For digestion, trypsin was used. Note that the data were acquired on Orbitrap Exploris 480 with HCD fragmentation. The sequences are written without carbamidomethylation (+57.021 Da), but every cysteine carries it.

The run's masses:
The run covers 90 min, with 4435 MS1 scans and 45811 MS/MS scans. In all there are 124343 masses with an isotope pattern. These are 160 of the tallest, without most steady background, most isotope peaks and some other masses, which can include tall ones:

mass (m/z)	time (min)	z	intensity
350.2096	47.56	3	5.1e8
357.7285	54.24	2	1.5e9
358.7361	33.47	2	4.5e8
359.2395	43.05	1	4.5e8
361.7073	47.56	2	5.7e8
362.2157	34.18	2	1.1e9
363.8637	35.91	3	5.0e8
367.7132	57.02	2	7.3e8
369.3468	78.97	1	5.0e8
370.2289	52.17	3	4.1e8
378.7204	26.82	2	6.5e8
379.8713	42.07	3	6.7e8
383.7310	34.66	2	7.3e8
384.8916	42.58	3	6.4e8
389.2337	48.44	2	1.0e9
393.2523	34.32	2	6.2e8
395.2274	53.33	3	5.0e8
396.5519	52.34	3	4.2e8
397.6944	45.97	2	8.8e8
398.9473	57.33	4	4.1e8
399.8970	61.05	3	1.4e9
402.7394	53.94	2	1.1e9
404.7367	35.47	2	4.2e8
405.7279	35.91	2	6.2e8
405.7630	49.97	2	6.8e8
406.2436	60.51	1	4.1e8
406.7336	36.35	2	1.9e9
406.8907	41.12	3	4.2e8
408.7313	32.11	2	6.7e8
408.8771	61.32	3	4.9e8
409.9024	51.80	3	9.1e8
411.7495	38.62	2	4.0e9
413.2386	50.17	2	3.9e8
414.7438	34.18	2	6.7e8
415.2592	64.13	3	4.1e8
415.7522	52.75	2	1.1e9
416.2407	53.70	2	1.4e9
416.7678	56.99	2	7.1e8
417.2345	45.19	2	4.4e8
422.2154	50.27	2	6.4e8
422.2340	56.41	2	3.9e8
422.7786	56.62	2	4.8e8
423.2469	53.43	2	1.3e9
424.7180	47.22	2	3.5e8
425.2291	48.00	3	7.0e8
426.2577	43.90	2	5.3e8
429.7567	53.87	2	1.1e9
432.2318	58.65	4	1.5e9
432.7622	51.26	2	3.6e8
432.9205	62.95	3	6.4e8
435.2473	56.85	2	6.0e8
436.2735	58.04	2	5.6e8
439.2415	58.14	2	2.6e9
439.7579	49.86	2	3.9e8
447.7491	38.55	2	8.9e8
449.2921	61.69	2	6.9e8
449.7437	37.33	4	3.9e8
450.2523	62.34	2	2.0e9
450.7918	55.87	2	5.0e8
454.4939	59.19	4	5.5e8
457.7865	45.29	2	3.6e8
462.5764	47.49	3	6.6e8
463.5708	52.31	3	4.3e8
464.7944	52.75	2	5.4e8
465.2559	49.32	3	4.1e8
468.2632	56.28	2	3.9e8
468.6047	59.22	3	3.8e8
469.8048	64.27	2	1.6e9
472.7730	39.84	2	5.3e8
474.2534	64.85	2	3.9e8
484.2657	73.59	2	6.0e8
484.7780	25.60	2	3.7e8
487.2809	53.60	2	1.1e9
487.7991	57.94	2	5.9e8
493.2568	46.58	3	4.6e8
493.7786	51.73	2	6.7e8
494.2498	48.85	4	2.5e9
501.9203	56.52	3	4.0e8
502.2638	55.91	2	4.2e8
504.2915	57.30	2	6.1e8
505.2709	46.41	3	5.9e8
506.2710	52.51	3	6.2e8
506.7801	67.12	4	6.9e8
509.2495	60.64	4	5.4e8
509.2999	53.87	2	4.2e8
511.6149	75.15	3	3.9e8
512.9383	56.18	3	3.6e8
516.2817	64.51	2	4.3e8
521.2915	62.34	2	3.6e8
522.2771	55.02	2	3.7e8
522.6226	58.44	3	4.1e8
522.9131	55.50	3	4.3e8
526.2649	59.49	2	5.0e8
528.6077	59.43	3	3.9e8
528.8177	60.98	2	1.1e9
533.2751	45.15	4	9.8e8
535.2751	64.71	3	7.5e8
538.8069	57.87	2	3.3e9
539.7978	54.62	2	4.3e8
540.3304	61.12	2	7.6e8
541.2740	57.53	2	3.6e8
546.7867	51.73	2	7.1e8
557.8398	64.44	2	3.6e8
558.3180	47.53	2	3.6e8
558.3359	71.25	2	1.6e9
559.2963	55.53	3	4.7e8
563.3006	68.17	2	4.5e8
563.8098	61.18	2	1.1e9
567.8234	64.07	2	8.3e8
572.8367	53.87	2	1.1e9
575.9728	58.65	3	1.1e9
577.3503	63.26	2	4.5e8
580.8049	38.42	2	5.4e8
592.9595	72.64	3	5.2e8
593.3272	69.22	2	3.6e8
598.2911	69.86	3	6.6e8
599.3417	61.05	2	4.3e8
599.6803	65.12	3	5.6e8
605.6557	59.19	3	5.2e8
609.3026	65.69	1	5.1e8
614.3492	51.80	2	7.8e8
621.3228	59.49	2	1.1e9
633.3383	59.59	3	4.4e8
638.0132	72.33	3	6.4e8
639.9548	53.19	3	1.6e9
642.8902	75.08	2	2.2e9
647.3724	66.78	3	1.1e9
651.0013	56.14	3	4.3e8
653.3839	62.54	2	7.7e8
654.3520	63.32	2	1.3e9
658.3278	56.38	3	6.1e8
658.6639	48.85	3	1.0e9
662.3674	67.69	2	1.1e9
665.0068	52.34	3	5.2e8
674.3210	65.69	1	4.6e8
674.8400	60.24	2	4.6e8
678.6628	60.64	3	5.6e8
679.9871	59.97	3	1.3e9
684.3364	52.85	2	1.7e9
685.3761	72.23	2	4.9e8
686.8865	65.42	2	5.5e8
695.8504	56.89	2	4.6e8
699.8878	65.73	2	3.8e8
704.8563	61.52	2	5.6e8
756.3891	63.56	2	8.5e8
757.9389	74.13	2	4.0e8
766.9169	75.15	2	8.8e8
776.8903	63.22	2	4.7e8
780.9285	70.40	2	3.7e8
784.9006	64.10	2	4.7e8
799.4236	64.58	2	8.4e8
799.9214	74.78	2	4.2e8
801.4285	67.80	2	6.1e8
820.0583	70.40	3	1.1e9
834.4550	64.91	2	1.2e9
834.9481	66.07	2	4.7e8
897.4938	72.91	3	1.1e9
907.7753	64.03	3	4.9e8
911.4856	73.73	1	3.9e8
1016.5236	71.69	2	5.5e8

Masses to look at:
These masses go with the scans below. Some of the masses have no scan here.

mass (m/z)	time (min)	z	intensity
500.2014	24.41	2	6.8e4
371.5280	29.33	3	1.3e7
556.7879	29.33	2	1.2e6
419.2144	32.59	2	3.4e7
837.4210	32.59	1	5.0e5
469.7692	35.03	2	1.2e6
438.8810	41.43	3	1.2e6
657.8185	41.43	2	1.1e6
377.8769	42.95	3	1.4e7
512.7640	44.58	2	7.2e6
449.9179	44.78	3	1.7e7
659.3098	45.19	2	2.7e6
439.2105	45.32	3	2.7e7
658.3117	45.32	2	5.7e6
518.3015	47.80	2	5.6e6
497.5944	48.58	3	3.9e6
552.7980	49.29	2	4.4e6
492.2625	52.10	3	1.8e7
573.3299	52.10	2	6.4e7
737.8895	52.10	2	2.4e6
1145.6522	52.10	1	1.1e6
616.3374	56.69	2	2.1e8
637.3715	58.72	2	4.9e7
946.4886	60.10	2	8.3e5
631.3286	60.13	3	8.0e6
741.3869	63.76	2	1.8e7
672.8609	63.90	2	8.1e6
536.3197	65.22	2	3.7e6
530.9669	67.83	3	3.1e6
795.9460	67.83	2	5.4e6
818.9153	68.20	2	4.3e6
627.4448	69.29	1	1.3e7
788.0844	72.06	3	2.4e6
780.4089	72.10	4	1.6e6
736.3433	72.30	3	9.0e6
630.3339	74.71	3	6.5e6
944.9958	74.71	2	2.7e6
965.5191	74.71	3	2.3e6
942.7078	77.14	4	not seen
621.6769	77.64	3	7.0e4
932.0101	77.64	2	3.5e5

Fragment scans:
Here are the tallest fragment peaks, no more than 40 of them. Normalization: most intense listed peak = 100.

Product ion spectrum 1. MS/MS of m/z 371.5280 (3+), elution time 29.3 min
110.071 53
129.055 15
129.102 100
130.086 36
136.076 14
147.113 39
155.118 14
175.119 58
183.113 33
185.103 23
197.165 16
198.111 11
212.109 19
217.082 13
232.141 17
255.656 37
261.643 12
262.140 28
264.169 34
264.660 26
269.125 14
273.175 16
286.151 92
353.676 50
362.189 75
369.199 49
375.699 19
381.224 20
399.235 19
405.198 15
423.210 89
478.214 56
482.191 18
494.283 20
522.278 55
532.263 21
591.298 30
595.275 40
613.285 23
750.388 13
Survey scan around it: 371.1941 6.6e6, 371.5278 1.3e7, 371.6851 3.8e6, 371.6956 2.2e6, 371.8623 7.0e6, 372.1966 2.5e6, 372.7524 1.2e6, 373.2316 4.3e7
Assignment: ERHVIDTDK
P(correct): 0.99
Marked peaks:
129.102,y1-H2O+
286.151,b2+
423.210,b3+
478.214,y4+
522.278,b4+
110.071,Imm-H
147.113,y1+
130.086,y1-NH3+
591.298,y5+
262.140,y2+
494.283,a4+
375.699,b6++
212.109,b3++
405.198,b3-H2O+
269.125,b2-NH3+
750.388,b6+
217.082,DT internal
261.643,b4++

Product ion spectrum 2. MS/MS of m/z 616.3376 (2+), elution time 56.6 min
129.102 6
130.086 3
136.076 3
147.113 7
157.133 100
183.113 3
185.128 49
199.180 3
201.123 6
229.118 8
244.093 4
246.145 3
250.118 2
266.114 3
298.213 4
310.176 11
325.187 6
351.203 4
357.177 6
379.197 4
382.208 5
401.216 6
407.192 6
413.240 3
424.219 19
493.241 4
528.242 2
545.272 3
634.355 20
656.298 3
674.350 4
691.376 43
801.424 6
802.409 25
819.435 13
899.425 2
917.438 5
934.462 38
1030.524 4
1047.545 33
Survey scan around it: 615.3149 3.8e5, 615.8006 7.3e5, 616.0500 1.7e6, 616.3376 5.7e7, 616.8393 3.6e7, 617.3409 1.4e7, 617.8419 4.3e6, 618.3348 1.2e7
Assignment: AILDQGPLNYK
P(correct): 0.99
Marked peaks:
157.133,a2+
185.128,b2+
691.376,y6+
934.462,y8+
1047.545,y9+
802.409,y7-NH3+
634.355,y5+
424.219,y3+
819.435,y7+
310.176,y2+
229.118,LD internal
147.113,y1+
407.192,y3-NH3+
325.187,PLN internal
129.102,y1-H2O+
201.123,LD-CO internal
357.177,LDQ internal
917.438,y8-NH3+
382.208,GPLN internal
244.093,DQ internal
674.350,y6-NH3+
298.213,b3+
1030.524,y9-NH3+
136.076,Imm-Y
130.086,y1-NH3+
413.240,b4+

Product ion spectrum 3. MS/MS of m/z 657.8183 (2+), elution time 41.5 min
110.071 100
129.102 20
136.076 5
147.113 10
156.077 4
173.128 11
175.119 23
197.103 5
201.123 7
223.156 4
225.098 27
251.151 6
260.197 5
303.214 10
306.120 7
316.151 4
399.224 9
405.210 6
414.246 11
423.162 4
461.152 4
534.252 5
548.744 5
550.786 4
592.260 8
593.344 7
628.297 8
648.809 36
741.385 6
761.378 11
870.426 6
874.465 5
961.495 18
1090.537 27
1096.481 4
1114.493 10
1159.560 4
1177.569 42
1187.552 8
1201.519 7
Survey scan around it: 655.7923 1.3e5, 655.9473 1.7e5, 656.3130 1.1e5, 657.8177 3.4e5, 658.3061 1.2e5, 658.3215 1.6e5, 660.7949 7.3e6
Assignment: HSESINIETER
P(correct): 0.99
Marked peaks:
110.071,Imm-H
1177.569,y10+
648.809,prec-H2O++
225.098,b2+
1090.537,y9+
175.119,y1+
961.495,y8+
173.128,SI-CO internal
761.378,y6+
201.123,SI internal
405.210,y3+
197.103,a2+
874.465,y7+
534.252,y4+
1159.560,y10-H2O+
423.162,b4-H2O+

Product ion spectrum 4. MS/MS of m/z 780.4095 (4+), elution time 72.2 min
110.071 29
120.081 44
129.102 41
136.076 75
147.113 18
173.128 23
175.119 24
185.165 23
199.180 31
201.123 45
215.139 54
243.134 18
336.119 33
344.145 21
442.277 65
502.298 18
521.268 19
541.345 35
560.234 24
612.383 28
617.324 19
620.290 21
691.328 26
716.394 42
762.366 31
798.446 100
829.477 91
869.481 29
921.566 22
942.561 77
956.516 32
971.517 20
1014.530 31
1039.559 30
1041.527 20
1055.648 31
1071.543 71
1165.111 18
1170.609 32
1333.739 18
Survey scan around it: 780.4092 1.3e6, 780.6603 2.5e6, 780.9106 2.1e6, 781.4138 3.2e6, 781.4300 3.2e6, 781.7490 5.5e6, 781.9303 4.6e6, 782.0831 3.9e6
Assignment: ELGYDVITSLSTGLDAVHYYPVHGAVTIK
P(correct): 0.60
Marked peaks:
136.076,Imm-Y
215.139,a2+
129.102,y1-H2O+
336.119,GYD internal
1014.530,y19++
110.071,Imm-H
560.234,b5-H2O+
147.113,y1+
243.134,b2+
1165.111,y22++

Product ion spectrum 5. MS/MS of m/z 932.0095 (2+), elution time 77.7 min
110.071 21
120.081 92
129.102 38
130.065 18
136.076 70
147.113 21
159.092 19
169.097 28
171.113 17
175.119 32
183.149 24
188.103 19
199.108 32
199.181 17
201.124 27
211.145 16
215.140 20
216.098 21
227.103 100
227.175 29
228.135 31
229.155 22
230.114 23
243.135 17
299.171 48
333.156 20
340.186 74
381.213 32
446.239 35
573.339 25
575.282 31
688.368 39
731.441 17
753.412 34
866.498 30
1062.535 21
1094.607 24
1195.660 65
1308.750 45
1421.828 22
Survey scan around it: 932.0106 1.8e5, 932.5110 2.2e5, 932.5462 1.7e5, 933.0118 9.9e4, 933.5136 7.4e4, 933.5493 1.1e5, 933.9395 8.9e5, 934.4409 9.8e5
Assignment: NTPEIITDLLASTIYAK
P(correct): 0.99
Marked peaks:
340.186,PEI internal
136.076,Imm-Y
1195.660,y11+
1308.750,y12+
129.102,y1-H2O+
753.412,y7+
381.213,y3+
866.498,y8+
201.124,y2-NH3+
1094.607,y10+
1421.828,y13+
216.098,b2+
147.113,y1+
188.103,a2+

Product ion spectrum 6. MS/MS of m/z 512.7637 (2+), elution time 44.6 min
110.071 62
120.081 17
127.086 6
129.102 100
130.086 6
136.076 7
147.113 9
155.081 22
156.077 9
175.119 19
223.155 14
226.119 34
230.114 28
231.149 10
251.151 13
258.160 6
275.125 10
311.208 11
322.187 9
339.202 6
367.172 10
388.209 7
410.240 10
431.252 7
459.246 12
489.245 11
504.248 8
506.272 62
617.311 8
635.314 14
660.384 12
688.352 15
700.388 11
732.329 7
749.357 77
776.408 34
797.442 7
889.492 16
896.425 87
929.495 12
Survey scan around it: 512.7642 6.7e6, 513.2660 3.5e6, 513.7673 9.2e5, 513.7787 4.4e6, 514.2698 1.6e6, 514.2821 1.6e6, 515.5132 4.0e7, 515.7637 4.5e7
Assignment: KFNEPSFR
P(correct): 0.99
Marked peaks:
896.425,y7+
749.357,y6+
506.272,y4+
175.119,y1+
120.081,Imm-F
635.314,y5+
489.245,y4-NH3+
322.187,y2+
504.248,prec-NH3++
732.329,y6-NH3+
258.160,b2-H2O+

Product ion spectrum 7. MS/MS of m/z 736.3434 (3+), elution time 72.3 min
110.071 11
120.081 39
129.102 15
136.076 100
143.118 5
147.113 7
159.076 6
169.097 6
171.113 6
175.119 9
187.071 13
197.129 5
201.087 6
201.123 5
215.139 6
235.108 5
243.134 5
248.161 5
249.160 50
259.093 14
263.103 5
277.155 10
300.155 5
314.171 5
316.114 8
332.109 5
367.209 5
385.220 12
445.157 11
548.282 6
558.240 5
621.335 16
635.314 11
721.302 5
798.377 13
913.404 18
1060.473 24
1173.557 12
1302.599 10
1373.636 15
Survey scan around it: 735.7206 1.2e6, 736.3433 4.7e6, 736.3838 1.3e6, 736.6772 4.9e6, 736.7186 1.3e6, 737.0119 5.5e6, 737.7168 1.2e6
Assignment: YLGEEEIAELFDYSYHTK
P(correct): 0.99
Marked peaks:
136.076,Imm-Y
249.160,a2+
120.081,Imm-F
1060.473,y8+
913.404,y7+
1373.636,y11+
129.102,y1-H2O+
259.093,EE internal
187.071,GE internal
798.377,y6+
385.220,y3+
1173.557,y9+
445.157,GEEE internal
110.071,Imm-H
635.314,y5+
277.155,b2+
1302.599,y10+
316.114,GEE internal
147.113,y1+
201.087,AE internal
215.139,EI-CO internal
159.076,GE-CO internal
548.282,y4+
171.113,LG internal
367.209,y3-H2O+
235.108,FD-CO internal
300.155,LGE internal
248.161,y2+
314.171,EIA internal
143.118,LG-CO internal
721.302,b6+
243.134,EI internal
263.103,FD internal

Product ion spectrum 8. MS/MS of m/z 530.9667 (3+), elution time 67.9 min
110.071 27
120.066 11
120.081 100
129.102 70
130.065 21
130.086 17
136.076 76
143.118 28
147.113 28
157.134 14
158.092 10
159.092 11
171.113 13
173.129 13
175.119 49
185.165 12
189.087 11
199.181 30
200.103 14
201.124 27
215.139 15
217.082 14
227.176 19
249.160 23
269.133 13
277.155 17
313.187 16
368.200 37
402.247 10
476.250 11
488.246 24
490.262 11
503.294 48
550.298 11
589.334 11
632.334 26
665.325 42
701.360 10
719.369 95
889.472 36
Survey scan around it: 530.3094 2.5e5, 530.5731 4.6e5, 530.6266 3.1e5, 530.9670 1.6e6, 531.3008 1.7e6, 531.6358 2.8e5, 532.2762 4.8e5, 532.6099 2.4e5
Assignment: YLAQLLGISETQVR
P(correct): 0.99
Marked peaks:
719.369,y6+
136.076,Imm-Y
175.119,y1+
503.294,y4+
889.472,y8+
632.334,y5+
249.160,a2+
277.155,b2+
313.187,LAQ internal
589.334,b5+
476.250,b4+
701.360,y6-H2O+
402.247,y3+
158.092,y1-NH3+

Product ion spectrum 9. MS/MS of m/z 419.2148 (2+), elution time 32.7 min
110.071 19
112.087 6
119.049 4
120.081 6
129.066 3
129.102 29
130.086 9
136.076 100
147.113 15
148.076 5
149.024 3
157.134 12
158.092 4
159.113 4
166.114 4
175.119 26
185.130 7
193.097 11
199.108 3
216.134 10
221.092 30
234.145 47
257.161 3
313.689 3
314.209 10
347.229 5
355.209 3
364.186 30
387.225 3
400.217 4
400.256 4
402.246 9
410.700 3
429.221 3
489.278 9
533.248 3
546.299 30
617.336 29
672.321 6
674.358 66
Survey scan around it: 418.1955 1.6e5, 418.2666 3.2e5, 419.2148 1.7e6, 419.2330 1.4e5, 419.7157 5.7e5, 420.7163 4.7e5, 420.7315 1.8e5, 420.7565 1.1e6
Assignment: YGAGSGAVR
P(correct): 0.99
Marked peaks:
136.076,Imm-Y
674.358,y8+
221.092,b2+
546.299,y6+
617.336,y7+
175.119,y1+
193.097,a2+
402.246,y4+
489.278,y5+
112.087,Imm-R-NH3
158.092,y1-NH3+
257.161,y2-NH3+
129.066,GA internal
410.700,prec-NH3++

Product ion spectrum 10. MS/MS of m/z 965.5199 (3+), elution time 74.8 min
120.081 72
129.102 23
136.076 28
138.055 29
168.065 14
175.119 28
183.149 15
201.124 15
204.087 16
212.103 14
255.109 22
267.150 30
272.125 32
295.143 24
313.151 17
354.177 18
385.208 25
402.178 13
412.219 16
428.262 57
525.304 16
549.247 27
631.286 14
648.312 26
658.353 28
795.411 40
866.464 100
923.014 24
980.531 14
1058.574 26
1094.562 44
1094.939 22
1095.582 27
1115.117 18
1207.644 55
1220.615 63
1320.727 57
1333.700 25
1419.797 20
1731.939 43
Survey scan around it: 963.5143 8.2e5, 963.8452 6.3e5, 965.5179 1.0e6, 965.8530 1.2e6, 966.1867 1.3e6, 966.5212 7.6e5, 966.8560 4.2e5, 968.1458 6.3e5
Assignment: FFNGTVIGVDLPNTVILEVAHTEPGVR
P(correct): 0.99
Marked peaks:
120.081,Imm-F
1320.727,y12+
428.262,y4+
1207.644,y11+
1094.562,y10+
1731.939,y16+
795.411,y7+
272.125,GVD internal
267.150,a2+
658.353,y6+
175.119,y1+
549.247,b5-H2O+
648.312,b6-H2O+
1058.574,y20++
385.208,IGVD internal
295.143,b2+
923.014,y17++
1419.797,y13+
1115.117,y21++
313.151,PNT internal
525.304,PNTVI internal
412.219,PNTV internal
201.124,TV internal
980.531,y18++
212.103,PN internal

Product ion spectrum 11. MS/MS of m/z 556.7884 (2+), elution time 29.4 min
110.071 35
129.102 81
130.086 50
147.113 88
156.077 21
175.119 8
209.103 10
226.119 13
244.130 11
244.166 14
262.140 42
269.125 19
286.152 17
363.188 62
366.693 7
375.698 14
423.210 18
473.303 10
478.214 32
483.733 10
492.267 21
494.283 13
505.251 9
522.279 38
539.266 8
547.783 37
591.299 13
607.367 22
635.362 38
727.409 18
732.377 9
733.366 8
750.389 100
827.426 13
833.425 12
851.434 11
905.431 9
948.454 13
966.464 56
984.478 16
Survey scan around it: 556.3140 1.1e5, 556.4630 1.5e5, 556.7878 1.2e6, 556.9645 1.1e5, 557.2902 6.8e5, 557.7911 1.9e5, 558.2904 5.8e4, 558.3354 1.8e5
The same neutral mass as scan 1, at another charge and at about the same time. Shared peaks include scan 1's b3+, b4+, b6+, b6++, y1+, y2+, y4+ and y5+.
Assignment: ERHVIDTDK
P(correct): 0.99
Marked peaks:
750.389,b6+
147.113,y1+
129.102,y1-H2O+
363.188,y3+
966.464,b8+
130.086,y1-NH3+
262.140,y2+
522.279,b4+
635.362,b5+
547.783,prec-H2O++
110.071,Imm-H
478.214,y4+
607.367,a5+
492.267,y8++
269.125,b2-NH3+
423.210,b3+
286.152,b2+
375.698,b6++
591.299,y5+
494.283,a4+
827.426,y7+
948.454,b8-H2O+
833.425,b7-H2O+
244.130,y2-H2O+
851.434,b7+
483.733,b8++
505.251,b4-NH3+
732.377,b6-H2O+
733.366,b6-NH3+
366.693,b6-H2O++

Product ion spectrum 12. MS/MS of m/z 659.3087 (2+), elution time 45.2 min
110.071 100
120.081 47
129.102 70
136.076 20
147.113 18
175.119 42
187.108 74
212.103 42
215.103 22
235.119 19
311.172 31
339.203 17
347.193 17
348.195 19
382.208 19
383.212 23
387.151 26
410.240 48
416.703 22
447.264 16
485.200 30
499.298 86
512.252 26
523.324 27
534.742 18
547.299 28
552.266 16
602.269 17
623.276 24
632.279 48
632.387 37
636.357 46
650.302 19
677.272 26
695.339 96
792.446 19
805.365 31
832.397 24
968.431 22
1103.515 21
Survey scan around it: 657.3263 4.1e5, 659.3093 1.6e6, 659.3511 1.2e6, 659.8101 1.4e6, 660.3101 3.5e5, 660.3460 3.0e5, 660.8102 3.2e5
Assignment: LSFYKDEEER isolated at M+2
P(correct): 0.50
Marked peaks:
120.081,Imm-F
175.119,y1+
311.172,b5-H2O++
805.365,y6+
677.272,y5+
968.431,y7+
136.076,Imm-Y
348.195,b3+

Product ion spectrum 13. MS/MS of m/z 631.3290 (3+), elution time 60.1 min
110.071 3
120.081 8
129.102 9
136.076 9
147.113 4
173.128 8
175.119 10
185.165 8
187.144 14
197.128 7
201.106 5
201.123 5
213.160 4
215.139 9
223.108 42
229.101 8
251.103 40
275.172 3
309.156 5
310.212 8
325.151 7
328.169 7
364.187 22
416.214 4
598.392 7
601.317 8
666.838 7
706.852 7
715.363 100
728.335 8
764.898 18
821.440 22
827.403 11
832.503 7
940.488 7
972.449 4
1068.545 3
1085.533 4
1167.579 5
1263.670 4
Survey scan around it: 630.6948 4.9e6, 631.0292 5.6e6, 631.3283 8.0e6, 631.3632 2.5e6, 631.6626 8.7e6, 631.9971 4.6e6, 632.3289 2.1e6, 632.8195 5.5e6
Assignment: SYLVPMVIEQTNRGER
P(correct): 0.90
Marked peaks:
715.363,y12++
223.108,a2+
251.103,b2+
821.440,y14++
364.187,b3+
764.898,y13++
175.119,y1+
136.076,Imm-Y
229.101,PM internal
185.165,LV-CO internal
310.212,LVP internal
601.317,y10++
328.169,VPM internal
706.852,y12-NH3++
197.128,VP internal
666.838,y11++
201.106,PM-CO internal
972.449,y8-NH3+
1085.533,y9-NH3+
213.160,LV internal

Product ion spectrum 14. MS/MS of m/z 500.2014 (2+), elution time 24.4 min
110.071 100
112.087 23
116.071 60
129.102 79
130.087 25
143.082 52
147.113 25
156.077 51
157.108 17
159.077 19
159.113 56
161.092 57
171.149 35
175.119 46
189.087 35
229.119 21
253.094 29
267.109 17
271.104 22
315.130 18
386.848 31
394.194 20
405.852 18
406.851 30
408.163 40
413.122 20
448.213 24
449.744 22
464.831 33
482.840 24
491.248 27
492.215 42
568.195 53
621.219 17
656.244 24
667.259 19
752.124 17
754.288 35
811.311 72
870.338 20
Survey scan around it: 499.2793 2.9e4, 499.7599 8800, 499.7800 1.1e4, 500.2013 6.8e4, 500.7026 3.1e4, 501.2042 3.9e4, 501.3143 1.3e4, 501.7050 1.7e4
Assignment: STGSVCHDH
P(correct): 0.99
Marked peaks:
110.071,Imm-H
811.311,y7+
161.092,a2+
568.195,y4+
156.077,y1+
408.163,y3+
189.087,b2+
754.288,y6+
253.094,y2-H2O+
271.104,y2+
413.122,CHD internal
667.259,y5+
315.130,b4-H2O+

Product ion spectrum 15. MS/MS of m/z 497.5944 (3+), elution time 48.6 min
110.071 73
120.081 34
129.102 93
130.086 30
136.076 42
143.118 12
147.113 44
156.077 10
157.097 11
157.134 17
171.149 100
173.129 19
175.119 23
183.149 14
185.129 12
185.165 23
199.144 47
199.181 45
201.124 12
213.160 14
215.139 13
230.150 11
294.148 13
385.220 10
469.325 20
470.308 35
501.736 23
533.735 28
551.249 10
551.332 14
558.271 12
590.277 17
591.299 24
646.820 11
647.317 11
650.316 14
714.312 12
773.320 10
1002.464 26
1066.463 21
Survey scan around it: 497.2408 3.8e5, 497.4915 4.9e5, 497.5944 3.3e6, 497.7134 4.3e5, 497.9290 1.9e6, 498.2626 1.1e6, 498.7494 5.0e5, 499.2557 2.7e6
Assignment: VVLIGGTHYAGEM(+15.99)K
P(correct): 0.99
Marked peaks:
171.149,a2+
129.102,y1-H2O+
110.071,Imm-H
199.144,b2+
147.113,y1+
136.076,Imm-Y
130.086,y1-NH3+
533.735,y10++
1002.464,y10-CH4SO+
501.736,y10-CH4SO++
185.165,VL-CO internal
1066.463,y10+
590.277,y11++
650.316,y6-CH4SO+
213.160,VL internal
294.148,y2+
714.312,y6+
647.317,y12++ iso1
230.150,y2-CH4SO+
646.820,y12++
551.249,y5+

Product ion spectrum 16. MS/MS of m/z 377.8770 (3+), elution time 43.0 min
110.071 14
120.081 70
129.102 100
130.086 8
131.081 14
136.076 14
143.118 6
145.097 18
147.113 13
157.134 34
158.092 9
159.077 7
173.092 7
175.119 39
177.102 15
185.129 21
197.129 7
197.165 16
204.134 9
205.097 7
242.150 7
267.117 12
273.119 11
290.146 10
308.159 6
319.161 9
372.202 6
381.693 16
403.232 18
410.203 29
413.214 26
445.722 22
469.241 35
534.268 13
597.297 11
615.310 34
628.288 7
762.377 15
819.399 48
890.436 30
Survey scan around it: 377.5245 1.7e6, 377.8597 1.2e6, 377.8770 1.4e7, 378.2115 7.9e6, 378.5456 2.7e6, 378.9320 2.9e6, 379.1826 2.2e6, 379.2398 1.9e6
Assignment: KLACEELLR
P(correct): 0.35
Marked peaks:
819.399,y6+
175.119,y1+
890.436,y7+
410.203,y6++
445.722,y7++
158.092,y1-NH3+
372.202,prec-NH3+++

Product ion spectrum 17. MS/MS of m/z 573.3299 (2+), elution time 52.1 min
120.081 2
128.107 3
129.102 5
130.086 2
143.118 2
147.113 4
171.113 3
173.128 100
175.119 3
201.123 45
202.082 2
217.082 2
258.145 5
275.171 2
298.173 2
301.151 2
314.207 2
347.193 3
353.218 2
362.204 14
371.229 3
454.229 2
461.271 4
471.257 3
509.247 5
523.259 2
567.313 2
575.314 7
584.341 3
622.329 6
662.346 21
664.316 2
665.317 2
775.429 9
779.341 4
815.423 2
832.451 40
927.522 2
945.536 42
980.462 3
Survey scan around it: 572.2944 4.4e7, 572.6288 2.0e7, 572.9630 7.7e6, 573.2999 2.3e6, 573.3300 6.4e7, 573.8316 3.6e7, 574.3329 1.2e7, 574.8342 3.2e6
Assignment: TVLGLSNVSQK
P(correct): 0.99
Marked peaks:
173.128,a2+
201.123,b2+
945.536,y9+
832.451,y8+
662.346,y6+
362.204,y3+
775.429,y7+
575.314,y5+
258.145,y2-NH3+
129.102,y1-H2O+
147.113,y1+
461.271,y4+
371.229,b4+
171.113,LG internal
927.522,y9-H2O+
301.151,SNV internal
143.118,LG-CO internal
815.423,y8-NH3+
314.207,b3+
130.086,y1-NH3+
202.082,SN internal
353.218,b4-H2O+
275.171,y2+
Likely also present: VSHANILSIDTSEAEK, 3+, precursor 571.96. Ions: y3+ 347.193, b5+ 509.247, b6+ 622.329, y6+ 664.316, y7+ 779.341

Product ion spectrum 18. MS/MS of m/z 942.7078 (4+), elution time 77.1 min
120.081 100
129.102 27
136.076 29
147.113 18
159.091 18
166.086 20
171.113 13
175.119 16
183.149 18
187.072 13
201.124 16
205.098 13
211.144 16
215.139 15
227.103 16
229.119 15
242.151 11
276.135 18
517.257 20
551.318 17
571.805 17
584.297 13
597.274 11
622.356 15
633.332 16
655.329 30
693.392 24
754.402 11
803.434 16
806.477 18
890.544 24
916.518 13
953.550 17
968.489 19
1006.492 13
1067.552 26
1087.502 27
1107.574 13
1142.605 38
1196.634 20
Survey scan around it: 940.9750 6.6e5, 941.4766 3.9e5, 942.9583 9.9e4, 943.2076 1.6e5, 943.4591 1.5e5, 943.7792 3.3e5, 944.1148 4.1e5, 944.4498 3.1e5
Assignment: FVQDHDLIVVADEIYSDLSYGGSHTAFASLPNMR
P(correct): 0.60
Marked peaks:
120.081,Imm-F
136.076,Imm-Y
1087.502,y20++
1067.552,b9+
517.257,y4+
968.489,b8+
175.119,y1+
1107.574,y10+

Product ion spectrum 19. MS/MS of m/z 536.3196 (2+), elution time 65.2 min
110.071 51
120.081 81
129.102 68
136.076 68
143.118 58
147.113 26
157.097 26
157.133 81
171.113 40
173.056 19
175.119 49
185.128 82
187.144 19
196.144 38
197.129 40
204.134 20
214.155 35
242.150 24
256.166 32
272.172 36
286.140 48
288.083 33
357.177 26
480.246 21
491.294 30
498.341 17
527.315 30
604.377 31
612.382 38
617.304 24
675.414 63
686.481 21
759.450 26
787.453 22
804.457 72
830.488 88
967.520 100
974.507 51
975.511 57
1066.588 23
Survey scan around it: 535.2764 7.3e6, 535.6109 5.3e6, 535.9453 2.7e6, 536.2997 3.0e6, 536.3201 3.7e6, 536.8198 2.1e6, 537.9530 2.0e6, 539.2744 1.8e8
Assignment: QIAFNLIPR
P(correct): 0.99
Marked peaks:
830.488,y7+
120.081,Imm-F
175.119,y1+
612.382,y5+
272.172,y2+
214.155,a2+
527.315,prec-H2O++
759.450,y6+
242.150,b2+
498.341,y4+

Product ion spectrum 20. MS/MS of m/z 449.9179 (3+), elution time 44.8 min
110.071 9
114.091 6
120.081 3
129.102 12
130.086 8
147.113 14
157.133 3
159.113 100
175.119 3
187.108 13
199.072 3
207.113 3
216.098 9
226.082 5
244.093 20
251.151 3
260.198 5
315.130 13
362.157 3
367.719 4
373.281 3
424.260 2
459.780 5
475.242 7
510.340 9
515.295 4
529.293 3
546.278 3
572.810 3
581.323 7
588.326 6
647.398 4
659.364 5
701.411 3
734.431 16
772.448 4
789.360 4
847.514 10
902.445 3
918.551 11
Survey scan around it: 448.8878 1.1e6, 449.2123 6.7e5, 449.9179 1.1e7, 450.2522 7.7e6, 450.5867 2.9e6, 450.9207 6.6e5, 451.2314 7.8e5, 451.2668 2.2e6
Assignment: SVNEAISHHLIK
P(correct): 0.99
Marked peaks:
159.113,a2+
244.093,NE internal
734.431,y6+
147.113,y1+
187.108,b2+
315.130,NEA internal
129.102,y1-H2O+
918.551,y8+
847.514,y7+
216.098,NE-CO internal
510.340,y4+
110.071,Imm-H
130.086,y1-NH3+
581.323,y10++
475.242,ISHH internal
260.198,y2+
459.780,y8++
226.082,NE-H2O internal
647.398,y5+
515.295,y9-H2O++
367.719,y6++
251.151,HL internal
362.157,SHH internal
572.810,y10-NH3++
373.281,y3+
424.260,y7++

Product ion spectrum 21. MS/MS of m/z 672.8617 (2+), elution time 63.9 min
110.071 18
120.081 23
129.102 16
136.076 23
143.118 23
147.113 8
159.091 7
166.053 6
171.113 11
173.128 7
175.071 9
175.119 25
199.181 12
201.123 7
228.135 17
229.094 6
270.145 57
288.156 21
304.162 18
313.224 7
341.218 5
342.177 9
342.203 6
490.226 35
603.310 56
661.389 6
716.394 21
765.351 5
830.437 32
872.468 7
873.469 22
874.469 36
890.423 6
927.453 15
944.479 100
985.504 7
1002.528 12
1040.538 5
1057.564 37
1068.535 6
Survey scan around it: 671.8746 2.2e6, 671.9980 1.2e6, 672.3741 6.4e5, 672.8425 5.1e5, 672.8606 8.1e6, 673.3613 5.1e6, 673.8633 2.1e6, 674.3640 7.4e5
Assignment: SSLINNILGEER
P(correct): 0.99
Marked peaks:
944.479,y8+
270.145,b3-H2O+
603.310,y5+
1057.564,y9+
490.226,y4+
830.437,y7+
175.119,y1+
143.118,LG-CO internal
716.394,y6+
288.156,b3+
304.162,y2+
228.135,IN internal
927.453,y8-NH3+
171.113,LG internal
342.177,INN internal
175.071,b2+
201.123,SL internal
173.128,SL-CO internal
229.094,NN internal
1040.538,y9-NH3+
341.218,LIN internal

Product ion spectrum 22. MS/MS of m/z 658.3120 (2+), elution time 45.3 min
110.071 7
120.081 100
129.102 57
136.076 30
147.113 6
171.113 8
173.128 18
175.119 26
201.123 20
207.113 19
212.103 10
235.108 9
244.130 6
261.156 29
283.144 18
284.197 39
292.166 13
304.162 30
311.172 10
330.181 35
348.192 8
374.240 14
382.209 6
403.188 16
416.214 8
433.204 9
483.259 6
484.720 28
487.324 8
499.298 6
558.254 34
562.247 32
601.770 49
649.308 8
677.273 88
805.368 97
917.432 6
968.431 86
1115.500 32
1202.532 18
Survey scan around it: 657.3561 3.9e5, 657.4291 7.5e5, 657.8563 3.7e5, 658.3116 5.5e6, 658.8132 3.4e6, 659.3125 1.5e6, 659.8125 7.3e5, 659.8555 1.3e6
Assignment: LSFYKDEEER
P(correct): 0.99
Marked peaks:
120.081,Imm-F
805.368,y6+
677.273,y5+
968.431,y7+
601.770,y9++
330.181,b3-H2O+
558.254,y8++
1115.500,y8+
562.247,y4+
136.076,Imm-Y
304.162,y2+
484.720,y7++
175.119,y1+
201.123,b2+
207.113,SF-CO internal
173.128,a2+
1202.532,y9+
403.188,y6++
292.166,YK internal
311.172,b5-H2O++
235.108,SF internal
433.204,y3+
649.308,prec-H2O++
348.192,b3+
244.130,KD internal

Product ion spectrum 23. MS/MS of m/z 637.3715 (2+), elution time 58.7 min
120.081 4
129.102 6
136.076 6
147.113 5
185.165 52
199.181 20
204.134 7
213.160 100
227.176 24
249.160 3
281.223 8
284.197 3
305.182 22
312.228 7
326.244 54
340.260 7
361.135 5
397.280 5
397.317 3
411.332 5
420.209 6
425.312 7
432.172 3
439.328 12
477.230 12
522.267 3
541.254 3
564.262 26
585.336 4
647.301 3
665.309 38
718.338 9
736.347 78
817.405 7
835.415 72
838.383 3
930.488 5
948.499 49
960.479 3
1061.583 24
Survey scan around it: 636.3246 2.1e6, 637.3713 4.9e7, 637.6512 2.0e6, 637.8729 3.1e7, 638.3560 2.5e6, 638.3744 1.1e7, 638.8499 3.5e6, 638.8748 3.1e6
Assignment: VLILVATSGDTGK
P(correct): 0.99
Marked peaks:
213.160,b2+
736.347,y8+
835.415,y9+
326.244,b3+
185.165,a2+
948.499,y10+
665.309,y7+
564.262,y6+
227.176,LI internal
1061.583,y11+
305.182,y3+
199.181,LI-CO internal
439.328,b4+
477.230,y5+
718.338,y8-H2O+
204.134,y2+
817.405,y9-H2O+
340.260,LIL internal
129.102,y1-H2O+
420.209,y4+
411.332,a4+
361.135,TSGD internal
147.113,y1+
930.488,y10-H2O+
397.280,ILVA internal
284.197,LVA internal
647.301,y7-H2O+

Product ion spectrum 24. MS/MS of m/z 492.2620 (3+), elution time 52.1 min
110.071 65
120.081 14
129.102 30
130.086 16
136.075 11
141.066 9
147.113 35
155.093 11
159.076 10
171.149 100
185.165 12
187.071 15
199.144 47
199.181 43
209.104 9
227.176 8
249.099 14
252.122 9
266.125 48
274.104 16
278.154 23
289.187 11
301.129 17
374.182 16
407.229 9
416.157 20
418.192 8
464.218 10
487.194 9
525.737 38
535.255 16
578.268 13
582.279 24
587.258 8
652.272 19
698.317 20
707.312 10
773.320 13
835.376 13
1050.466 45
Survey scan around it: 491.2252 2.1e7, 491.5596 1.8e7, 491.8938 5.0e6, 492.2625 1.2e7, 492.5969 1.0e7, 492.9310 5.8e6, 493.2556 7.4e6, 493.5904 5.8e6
Compared with scan 15, this peptide measures about 16.00 Da lighter. Shared peaks include that scan's b2+ and y1+. Shifted by that mass, divided by the ion's charge: that scan's y2+ to 278.154, y5+ to 535.255, y6+ to 698.317, y10+ to 1050.466, y10++ to 525.737.
Assignment: VVLIGGTHYAGEMK
P(correct): 0.99
Marked peaks:
171.149,a2+
110.071,Imm-H
199.144,b2+
1050.466,y10+
199.181,LI-CO internal
525.737,y10++
147.113,y1+
129.102,y1-H2O+
582.279,y11++
278.154,y2+
698.317,y6+
301.129,HY internal
535.255,y5+
130.086,y1-NH3+
187.071,GE internal
835.376,y7+
136.075,Imm-Y
159.076,GT internal
464.218,y4+
141.066,GT-H2O internal
418.192,y7++
227.176,LI internal

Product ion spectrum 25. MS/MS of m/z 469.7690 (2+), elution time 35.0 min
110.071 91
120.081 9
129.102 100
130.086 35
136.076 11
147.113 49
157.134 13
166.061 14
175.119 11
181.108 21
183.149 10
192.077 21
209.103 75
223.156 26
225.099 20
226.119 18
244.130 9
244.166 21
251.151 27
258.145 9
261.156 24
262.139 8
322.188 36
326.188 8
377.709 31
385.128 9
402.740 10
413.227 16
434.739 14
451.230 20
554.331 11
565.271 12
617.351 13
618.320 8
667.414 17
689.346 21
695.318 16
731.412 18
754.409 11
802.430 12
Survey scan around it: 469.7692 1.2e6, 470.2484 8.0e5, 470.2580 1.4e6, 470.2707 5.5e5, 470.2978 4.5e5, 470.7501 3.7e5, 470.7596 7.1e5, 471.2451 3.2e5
Assignment: IAHEIVEK
P(correct): 0.99
Marked peaks:
129.102,y1-H2O+
110.071,Imm-H
147.113,y1+
322.188,b3+
130.086,y1-NH3+
377.709,y6++
451.230,b4+
226.119,b4++
413.227,y7++
617.351,y5+
157.134,a2+
754.409,y6+
258.145,y2-H2O+

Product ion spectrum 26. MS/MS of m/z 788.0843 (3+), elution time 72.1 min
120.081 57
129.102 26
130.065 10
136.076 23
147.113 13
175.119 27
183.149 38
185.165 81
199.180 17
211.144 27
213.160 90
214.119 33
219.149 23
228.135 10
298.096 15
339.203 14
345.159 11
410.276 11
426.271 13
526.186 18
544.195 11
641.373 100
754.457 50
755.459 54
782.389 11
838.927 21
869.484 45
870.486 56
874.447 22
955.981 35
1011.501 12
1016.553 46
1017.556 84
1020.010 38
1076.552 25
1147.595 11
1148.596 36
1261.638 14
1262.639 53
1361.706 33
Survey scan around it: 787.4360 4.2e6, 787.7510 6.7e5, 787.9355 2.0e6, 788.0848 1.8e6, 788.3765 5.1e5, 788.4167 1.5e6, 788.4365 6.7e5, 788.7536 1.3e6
Assignment: LPIQYALTYPTRWPNPFER
P(correct): 0.90
Marked peaks:
120.081,Imm-F
1020.010,y16++
183.149,a2+
955.981,y15++
175.119,y1+
211.144,b2+
1076.552,y17++
136.076,Imm-Y
874.447,y14++
838.927,y13++
339.203,PIQ internal
1011.501,y16-NH3++
782.389,y12++
Likely also present: IVVNMFDLPGQLAR, 2+, precursor 786.93. Ions: b2+ 213.160, b4+ 426.271, y6+ 641.373, y7+ 754.457, y8+ 869.484, y9+ 1016.553, y10+ 1147.595, y11+ 1261.638

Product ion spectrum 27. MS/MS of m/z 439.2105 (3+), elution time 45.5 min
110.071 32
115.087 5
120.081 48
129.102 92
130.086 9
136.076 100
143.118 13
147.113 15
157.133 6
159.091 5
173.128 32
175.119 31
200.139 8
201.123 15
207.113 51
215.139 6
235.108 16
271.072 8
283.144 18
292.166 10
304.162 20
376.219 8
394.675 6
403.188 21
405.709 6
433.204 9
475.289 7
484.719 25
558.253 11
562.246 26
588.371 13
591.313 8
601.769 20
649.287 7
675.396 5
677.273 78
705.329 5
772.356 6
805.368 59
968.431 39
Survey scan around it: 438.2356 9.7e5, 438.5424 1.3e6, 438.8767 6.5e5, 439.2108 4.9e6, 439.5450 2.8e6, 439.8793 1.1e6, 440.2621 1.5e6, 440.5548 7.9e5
Same neutral mass as scan 22, in a different charge state and at about the same time. Recurring here: scan 22's y4+, y5+, y6+, y6++, y7+, y7++, y8++ and y9++.
Assignment: LSFYKDEEER
P(correct): 0.99
Marked peaks:
136.076,Imm-Y
677.273,y5+
805.368,y6+
207.113,SF-CO internal
120.081,Imm-F
968.431,y7+
173.128,a2+
175.119,y1+
562.246,y4+
484.719,y7++
403.188,y6++
304.162,y2+
601.769,y9++
235.108,SF internal
201.123,b2+
558.253,y8++
292.166,YK internal
433.204,y3+
394.675,y6-NH3++

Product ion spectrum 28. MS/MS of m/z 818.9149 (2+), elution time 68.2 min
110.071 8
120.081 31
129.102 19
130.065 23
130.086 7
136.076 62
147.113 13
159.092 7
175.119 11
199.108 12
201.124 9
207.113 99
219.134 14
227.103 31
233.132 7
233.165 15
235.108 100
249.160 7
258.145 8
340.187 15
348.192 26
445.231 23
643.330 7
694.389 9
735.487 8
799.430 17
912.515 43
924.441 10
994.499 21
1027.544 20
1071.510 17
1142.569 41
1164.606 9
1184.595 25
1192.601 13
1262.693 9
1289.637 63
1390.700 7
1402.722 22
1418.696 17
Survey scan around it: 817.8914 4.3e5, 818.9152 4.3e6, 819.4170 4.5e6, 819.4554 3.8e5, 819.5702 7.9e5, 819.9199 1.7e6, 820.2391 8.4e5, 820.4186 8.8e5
Assignment: AYLFDDLRPTPELS
P(correct): 0.99
Marked peaks:
235.108,b2+
207.113,a2+
136.076,Imm-Y
912.515,y8+
1142.569,y10+
227.103,PE internal
120.081,Imm-F
348.192,b3+
445.231,y4+
1402.722,y12+
994.499,b8+
1027.544,y9+
1418.696,b12+
799.430,y7+
340.187,PEL internal
219.134,y2+
1192.601,b10+
199.108,PT internal
1164.606,a10+
201.124,y2-H2O+
643.330,y6+
1390.700,a12+

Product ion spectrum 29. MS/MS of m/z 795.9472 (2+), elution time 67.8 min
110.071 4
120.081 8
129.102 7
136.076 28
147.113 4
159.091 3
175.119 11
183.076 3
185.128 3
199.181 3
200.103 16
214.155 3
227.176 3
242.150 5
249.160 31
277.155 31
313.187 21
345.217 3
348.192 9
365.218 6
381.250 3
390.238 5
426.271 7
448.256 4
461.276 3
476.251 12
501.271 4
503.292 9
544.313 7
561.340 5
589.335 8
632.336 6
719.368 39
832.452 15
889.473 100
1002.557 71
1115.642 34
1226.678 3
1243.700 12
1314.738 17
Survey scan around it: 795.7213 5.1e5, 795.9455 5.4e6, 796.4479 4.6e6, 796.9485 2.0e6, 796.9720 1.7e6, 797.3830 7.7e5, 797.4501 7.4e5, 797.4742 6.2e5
The same neutral mass as scan 8, at another charge and at about the same time. Shared peaks include scan 8's b2+, b4+, b5+, y1+, y4+, y5+, y6+ and y8+.
Assignment: YLAQLLGISETQVR
P(correct): 0.99
Marked peaks:
889.473,y8+
1002.557,y9+
719.368,y6+
1115.642,y10+
249.160,a2+
277.155,b2+
136.076,Imm-Y
313.187,LAQ internal
1314.738,y12+
200.103,AQ internal
832.452,y7+
476.251,b4+
1243.700,y11+
175.119,y1+
348.192,b3+
503.292,y4+
589.335,b5+
426.271,LAQL internal
632.336,y5+
561.340,a5+
242.150,QL internal
448.256,a4+
214.155,QL-CO internal
199.181,LL-CO internal
227.176,LL internal
1226.678,y11-NH3+
185.128,LA internal

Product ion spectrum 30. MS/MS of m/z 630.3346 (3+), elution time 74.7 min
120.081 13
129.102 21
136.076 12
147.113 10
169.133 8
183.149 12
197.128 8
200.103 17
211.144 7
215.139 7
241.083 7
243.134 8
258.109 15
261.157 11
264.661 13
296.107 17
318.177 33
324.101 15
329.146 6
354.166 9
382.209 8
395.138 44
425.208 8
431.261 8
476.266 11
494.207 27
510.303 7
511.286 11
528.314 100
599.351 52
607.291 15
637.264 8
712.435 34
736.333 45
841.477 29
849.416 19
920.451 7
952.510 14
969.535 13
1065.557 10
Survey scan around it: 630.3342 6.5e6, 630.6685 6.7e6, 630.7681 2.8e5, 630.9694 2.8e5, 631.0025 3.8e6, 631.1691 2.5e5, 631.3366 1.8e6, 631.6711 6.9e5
Assignment: CYAVLELAQELAPIGNK
P(correct): 0.99
Marked peaks:
528.314,y5+
599.351,y6+
736.333,b6+
395.138,b3+
712.435,y7+
318.177,y3+
841.477,y8+
494.207,b4+
129.102,y1-H2O+
849.416,b7+
200.103,AQ internal
296.107,a2+
607.291,b5+
258.109,QE internal
324.101,b2+
952.510,y9-NH3+
264.661,y5++
969.535,y9+
136.076,Imm-Y
183.149,PI-CO internal
511.286,y5-NH3+
261.157,y2+
476.266,y9-H2O++
147.113,y1+
431.261,y4+
382.209,PIGN internal
243.134,LE internal
215.139,LE-CO internal
211.144,PI internal
920.451,b8+
329.146,AQE internal

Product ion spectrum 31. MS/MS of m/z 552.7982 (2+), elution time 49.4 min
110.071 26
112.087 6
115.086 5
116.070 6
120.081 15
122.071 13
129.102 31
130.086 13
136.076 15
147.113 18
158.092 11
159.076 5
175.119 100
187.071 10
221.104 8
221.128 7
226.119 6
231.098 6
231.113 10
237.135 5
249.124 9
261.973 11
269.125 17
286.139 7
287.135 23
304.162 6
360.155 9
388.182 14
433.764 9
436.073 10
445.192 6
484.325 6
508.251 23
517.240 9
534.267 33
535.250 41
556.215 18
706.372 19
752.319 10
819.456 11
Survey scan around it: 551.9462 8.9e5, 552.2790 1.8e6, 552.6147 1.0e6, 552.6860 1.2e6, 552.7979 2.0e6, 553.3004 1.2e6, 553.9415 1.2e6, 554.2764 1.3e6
Assignment: GEVITTSELR
P(correct): 0.90
Marked peaks:
175.119,y1+
706.372,y6+
158.092,y1-NH3+
819.456,y7+
187.071,b2+
286.139,b3+
112.087,Imm-R-NH3
159.076,a2+

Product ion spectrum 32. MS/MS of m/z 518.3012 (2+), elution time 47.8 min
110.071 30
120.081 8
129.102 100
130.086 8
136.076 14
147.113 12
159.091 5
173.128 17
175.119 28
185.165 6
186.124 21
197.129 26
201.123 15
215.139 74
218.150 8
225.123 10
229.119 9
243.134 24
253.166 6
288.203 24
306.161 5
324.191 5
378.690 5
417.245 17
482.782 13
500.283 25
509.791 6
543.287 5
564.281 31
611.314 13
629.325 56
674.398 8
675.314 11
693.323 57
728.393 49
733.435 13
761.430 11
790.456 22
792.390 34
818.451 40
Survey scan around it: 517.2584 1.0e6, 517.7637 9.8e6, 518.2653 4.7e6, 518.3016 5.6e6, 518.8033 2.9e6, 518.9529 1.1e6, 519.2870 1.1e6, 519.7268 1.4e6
Assignment: IRLFGSSGKA
P(correct): 0.90
Marked peaks:
818.451,b8+
790.456,a8+
201.123,y2-NH3+
733.435,a7+
761.430,b7+
225.123,y5++
120.081,Imm-F
218.150,y2+
674.398,b6+
253.166,b2-NH3+
509.791,prec-NH3++

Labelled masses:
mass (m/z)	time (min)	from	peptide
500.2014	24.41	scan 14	STGSVCHDH
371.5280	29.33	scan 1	ERHVIDTDK
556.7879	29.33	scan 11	ERHVIDTDK
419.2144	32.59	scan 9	YGAGSGAVR
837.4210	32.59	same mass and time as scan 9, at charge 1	YGAGSGAVR
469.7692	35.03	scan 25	IAHEIVEK
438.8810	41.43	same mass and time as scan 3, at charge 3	HSESINIETER
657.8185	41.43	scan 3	HSESINIETER
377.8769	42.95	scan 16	KLACEELLR (only a guess)
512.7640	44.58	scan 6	KFNEPSFR
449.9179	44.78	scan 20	SVNEAISHHLIK
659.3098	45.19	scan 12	LSFYKDEEER isolated at M+2 (only a guess)
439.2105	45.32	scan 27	LSFYKDEEER
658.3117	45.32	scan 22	LSFYKDEEER
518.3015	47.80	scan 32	IRLFGSSGKA
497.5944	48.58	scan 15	VVLIGGTHYAGEM(+15.99)K
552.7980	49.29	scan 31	GEVITTSELR
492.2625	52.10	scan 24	VVLIGGTHYAGEMK
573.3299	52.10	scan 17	TVLGLSNVSQK
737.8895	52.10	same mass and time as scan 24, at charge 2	VVLIGGTHYAGEMK
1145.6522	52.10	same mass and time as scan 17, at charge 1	TVLGLSNVSQK
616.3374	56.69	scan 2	AILDQGPLNYK
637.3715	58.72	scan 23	VLILVATSGDTGK
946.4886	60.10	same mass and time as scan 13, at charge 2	SYLVPMVIEQTNRGER
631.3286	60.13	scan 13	SYLVPMVIEQTNRGER
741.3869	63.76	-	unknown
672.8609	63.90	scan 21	SSLINNILGEER
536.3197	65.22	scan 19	QIAFNLIPR
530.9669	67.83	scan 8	YLAQLLGISETQVR
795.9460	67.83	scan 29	YLAQLLGISETQVR
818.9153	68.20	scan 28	AYLFDDLRPTPELS
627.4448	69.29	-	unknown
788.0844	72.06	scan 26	LPIQYALTYPTRWPNPFER
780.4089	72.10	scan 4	ELGYDVITSLSTGLDAVHYYPVHGAVTIK (uncertain)
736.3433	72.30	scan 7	YLGEEEIAELFDYSYHTK
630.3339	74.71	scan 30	CYAVLELAQELAPIGNK
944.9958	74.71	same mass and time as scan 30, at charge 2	CYAVLELAQELAPIGNK
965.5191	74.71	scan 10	FFNGTVIGVDLPNTVILEVAHTEPGVR
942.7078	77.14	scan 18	FVQDHDLIVVADEIYSDLSYGGSHTAFASLPNMR (uncertain)
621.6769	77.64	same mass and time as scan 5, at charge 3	NTPEIITDLLASTIYAK
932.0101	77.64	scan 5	NTPEIITDLLASTIYAK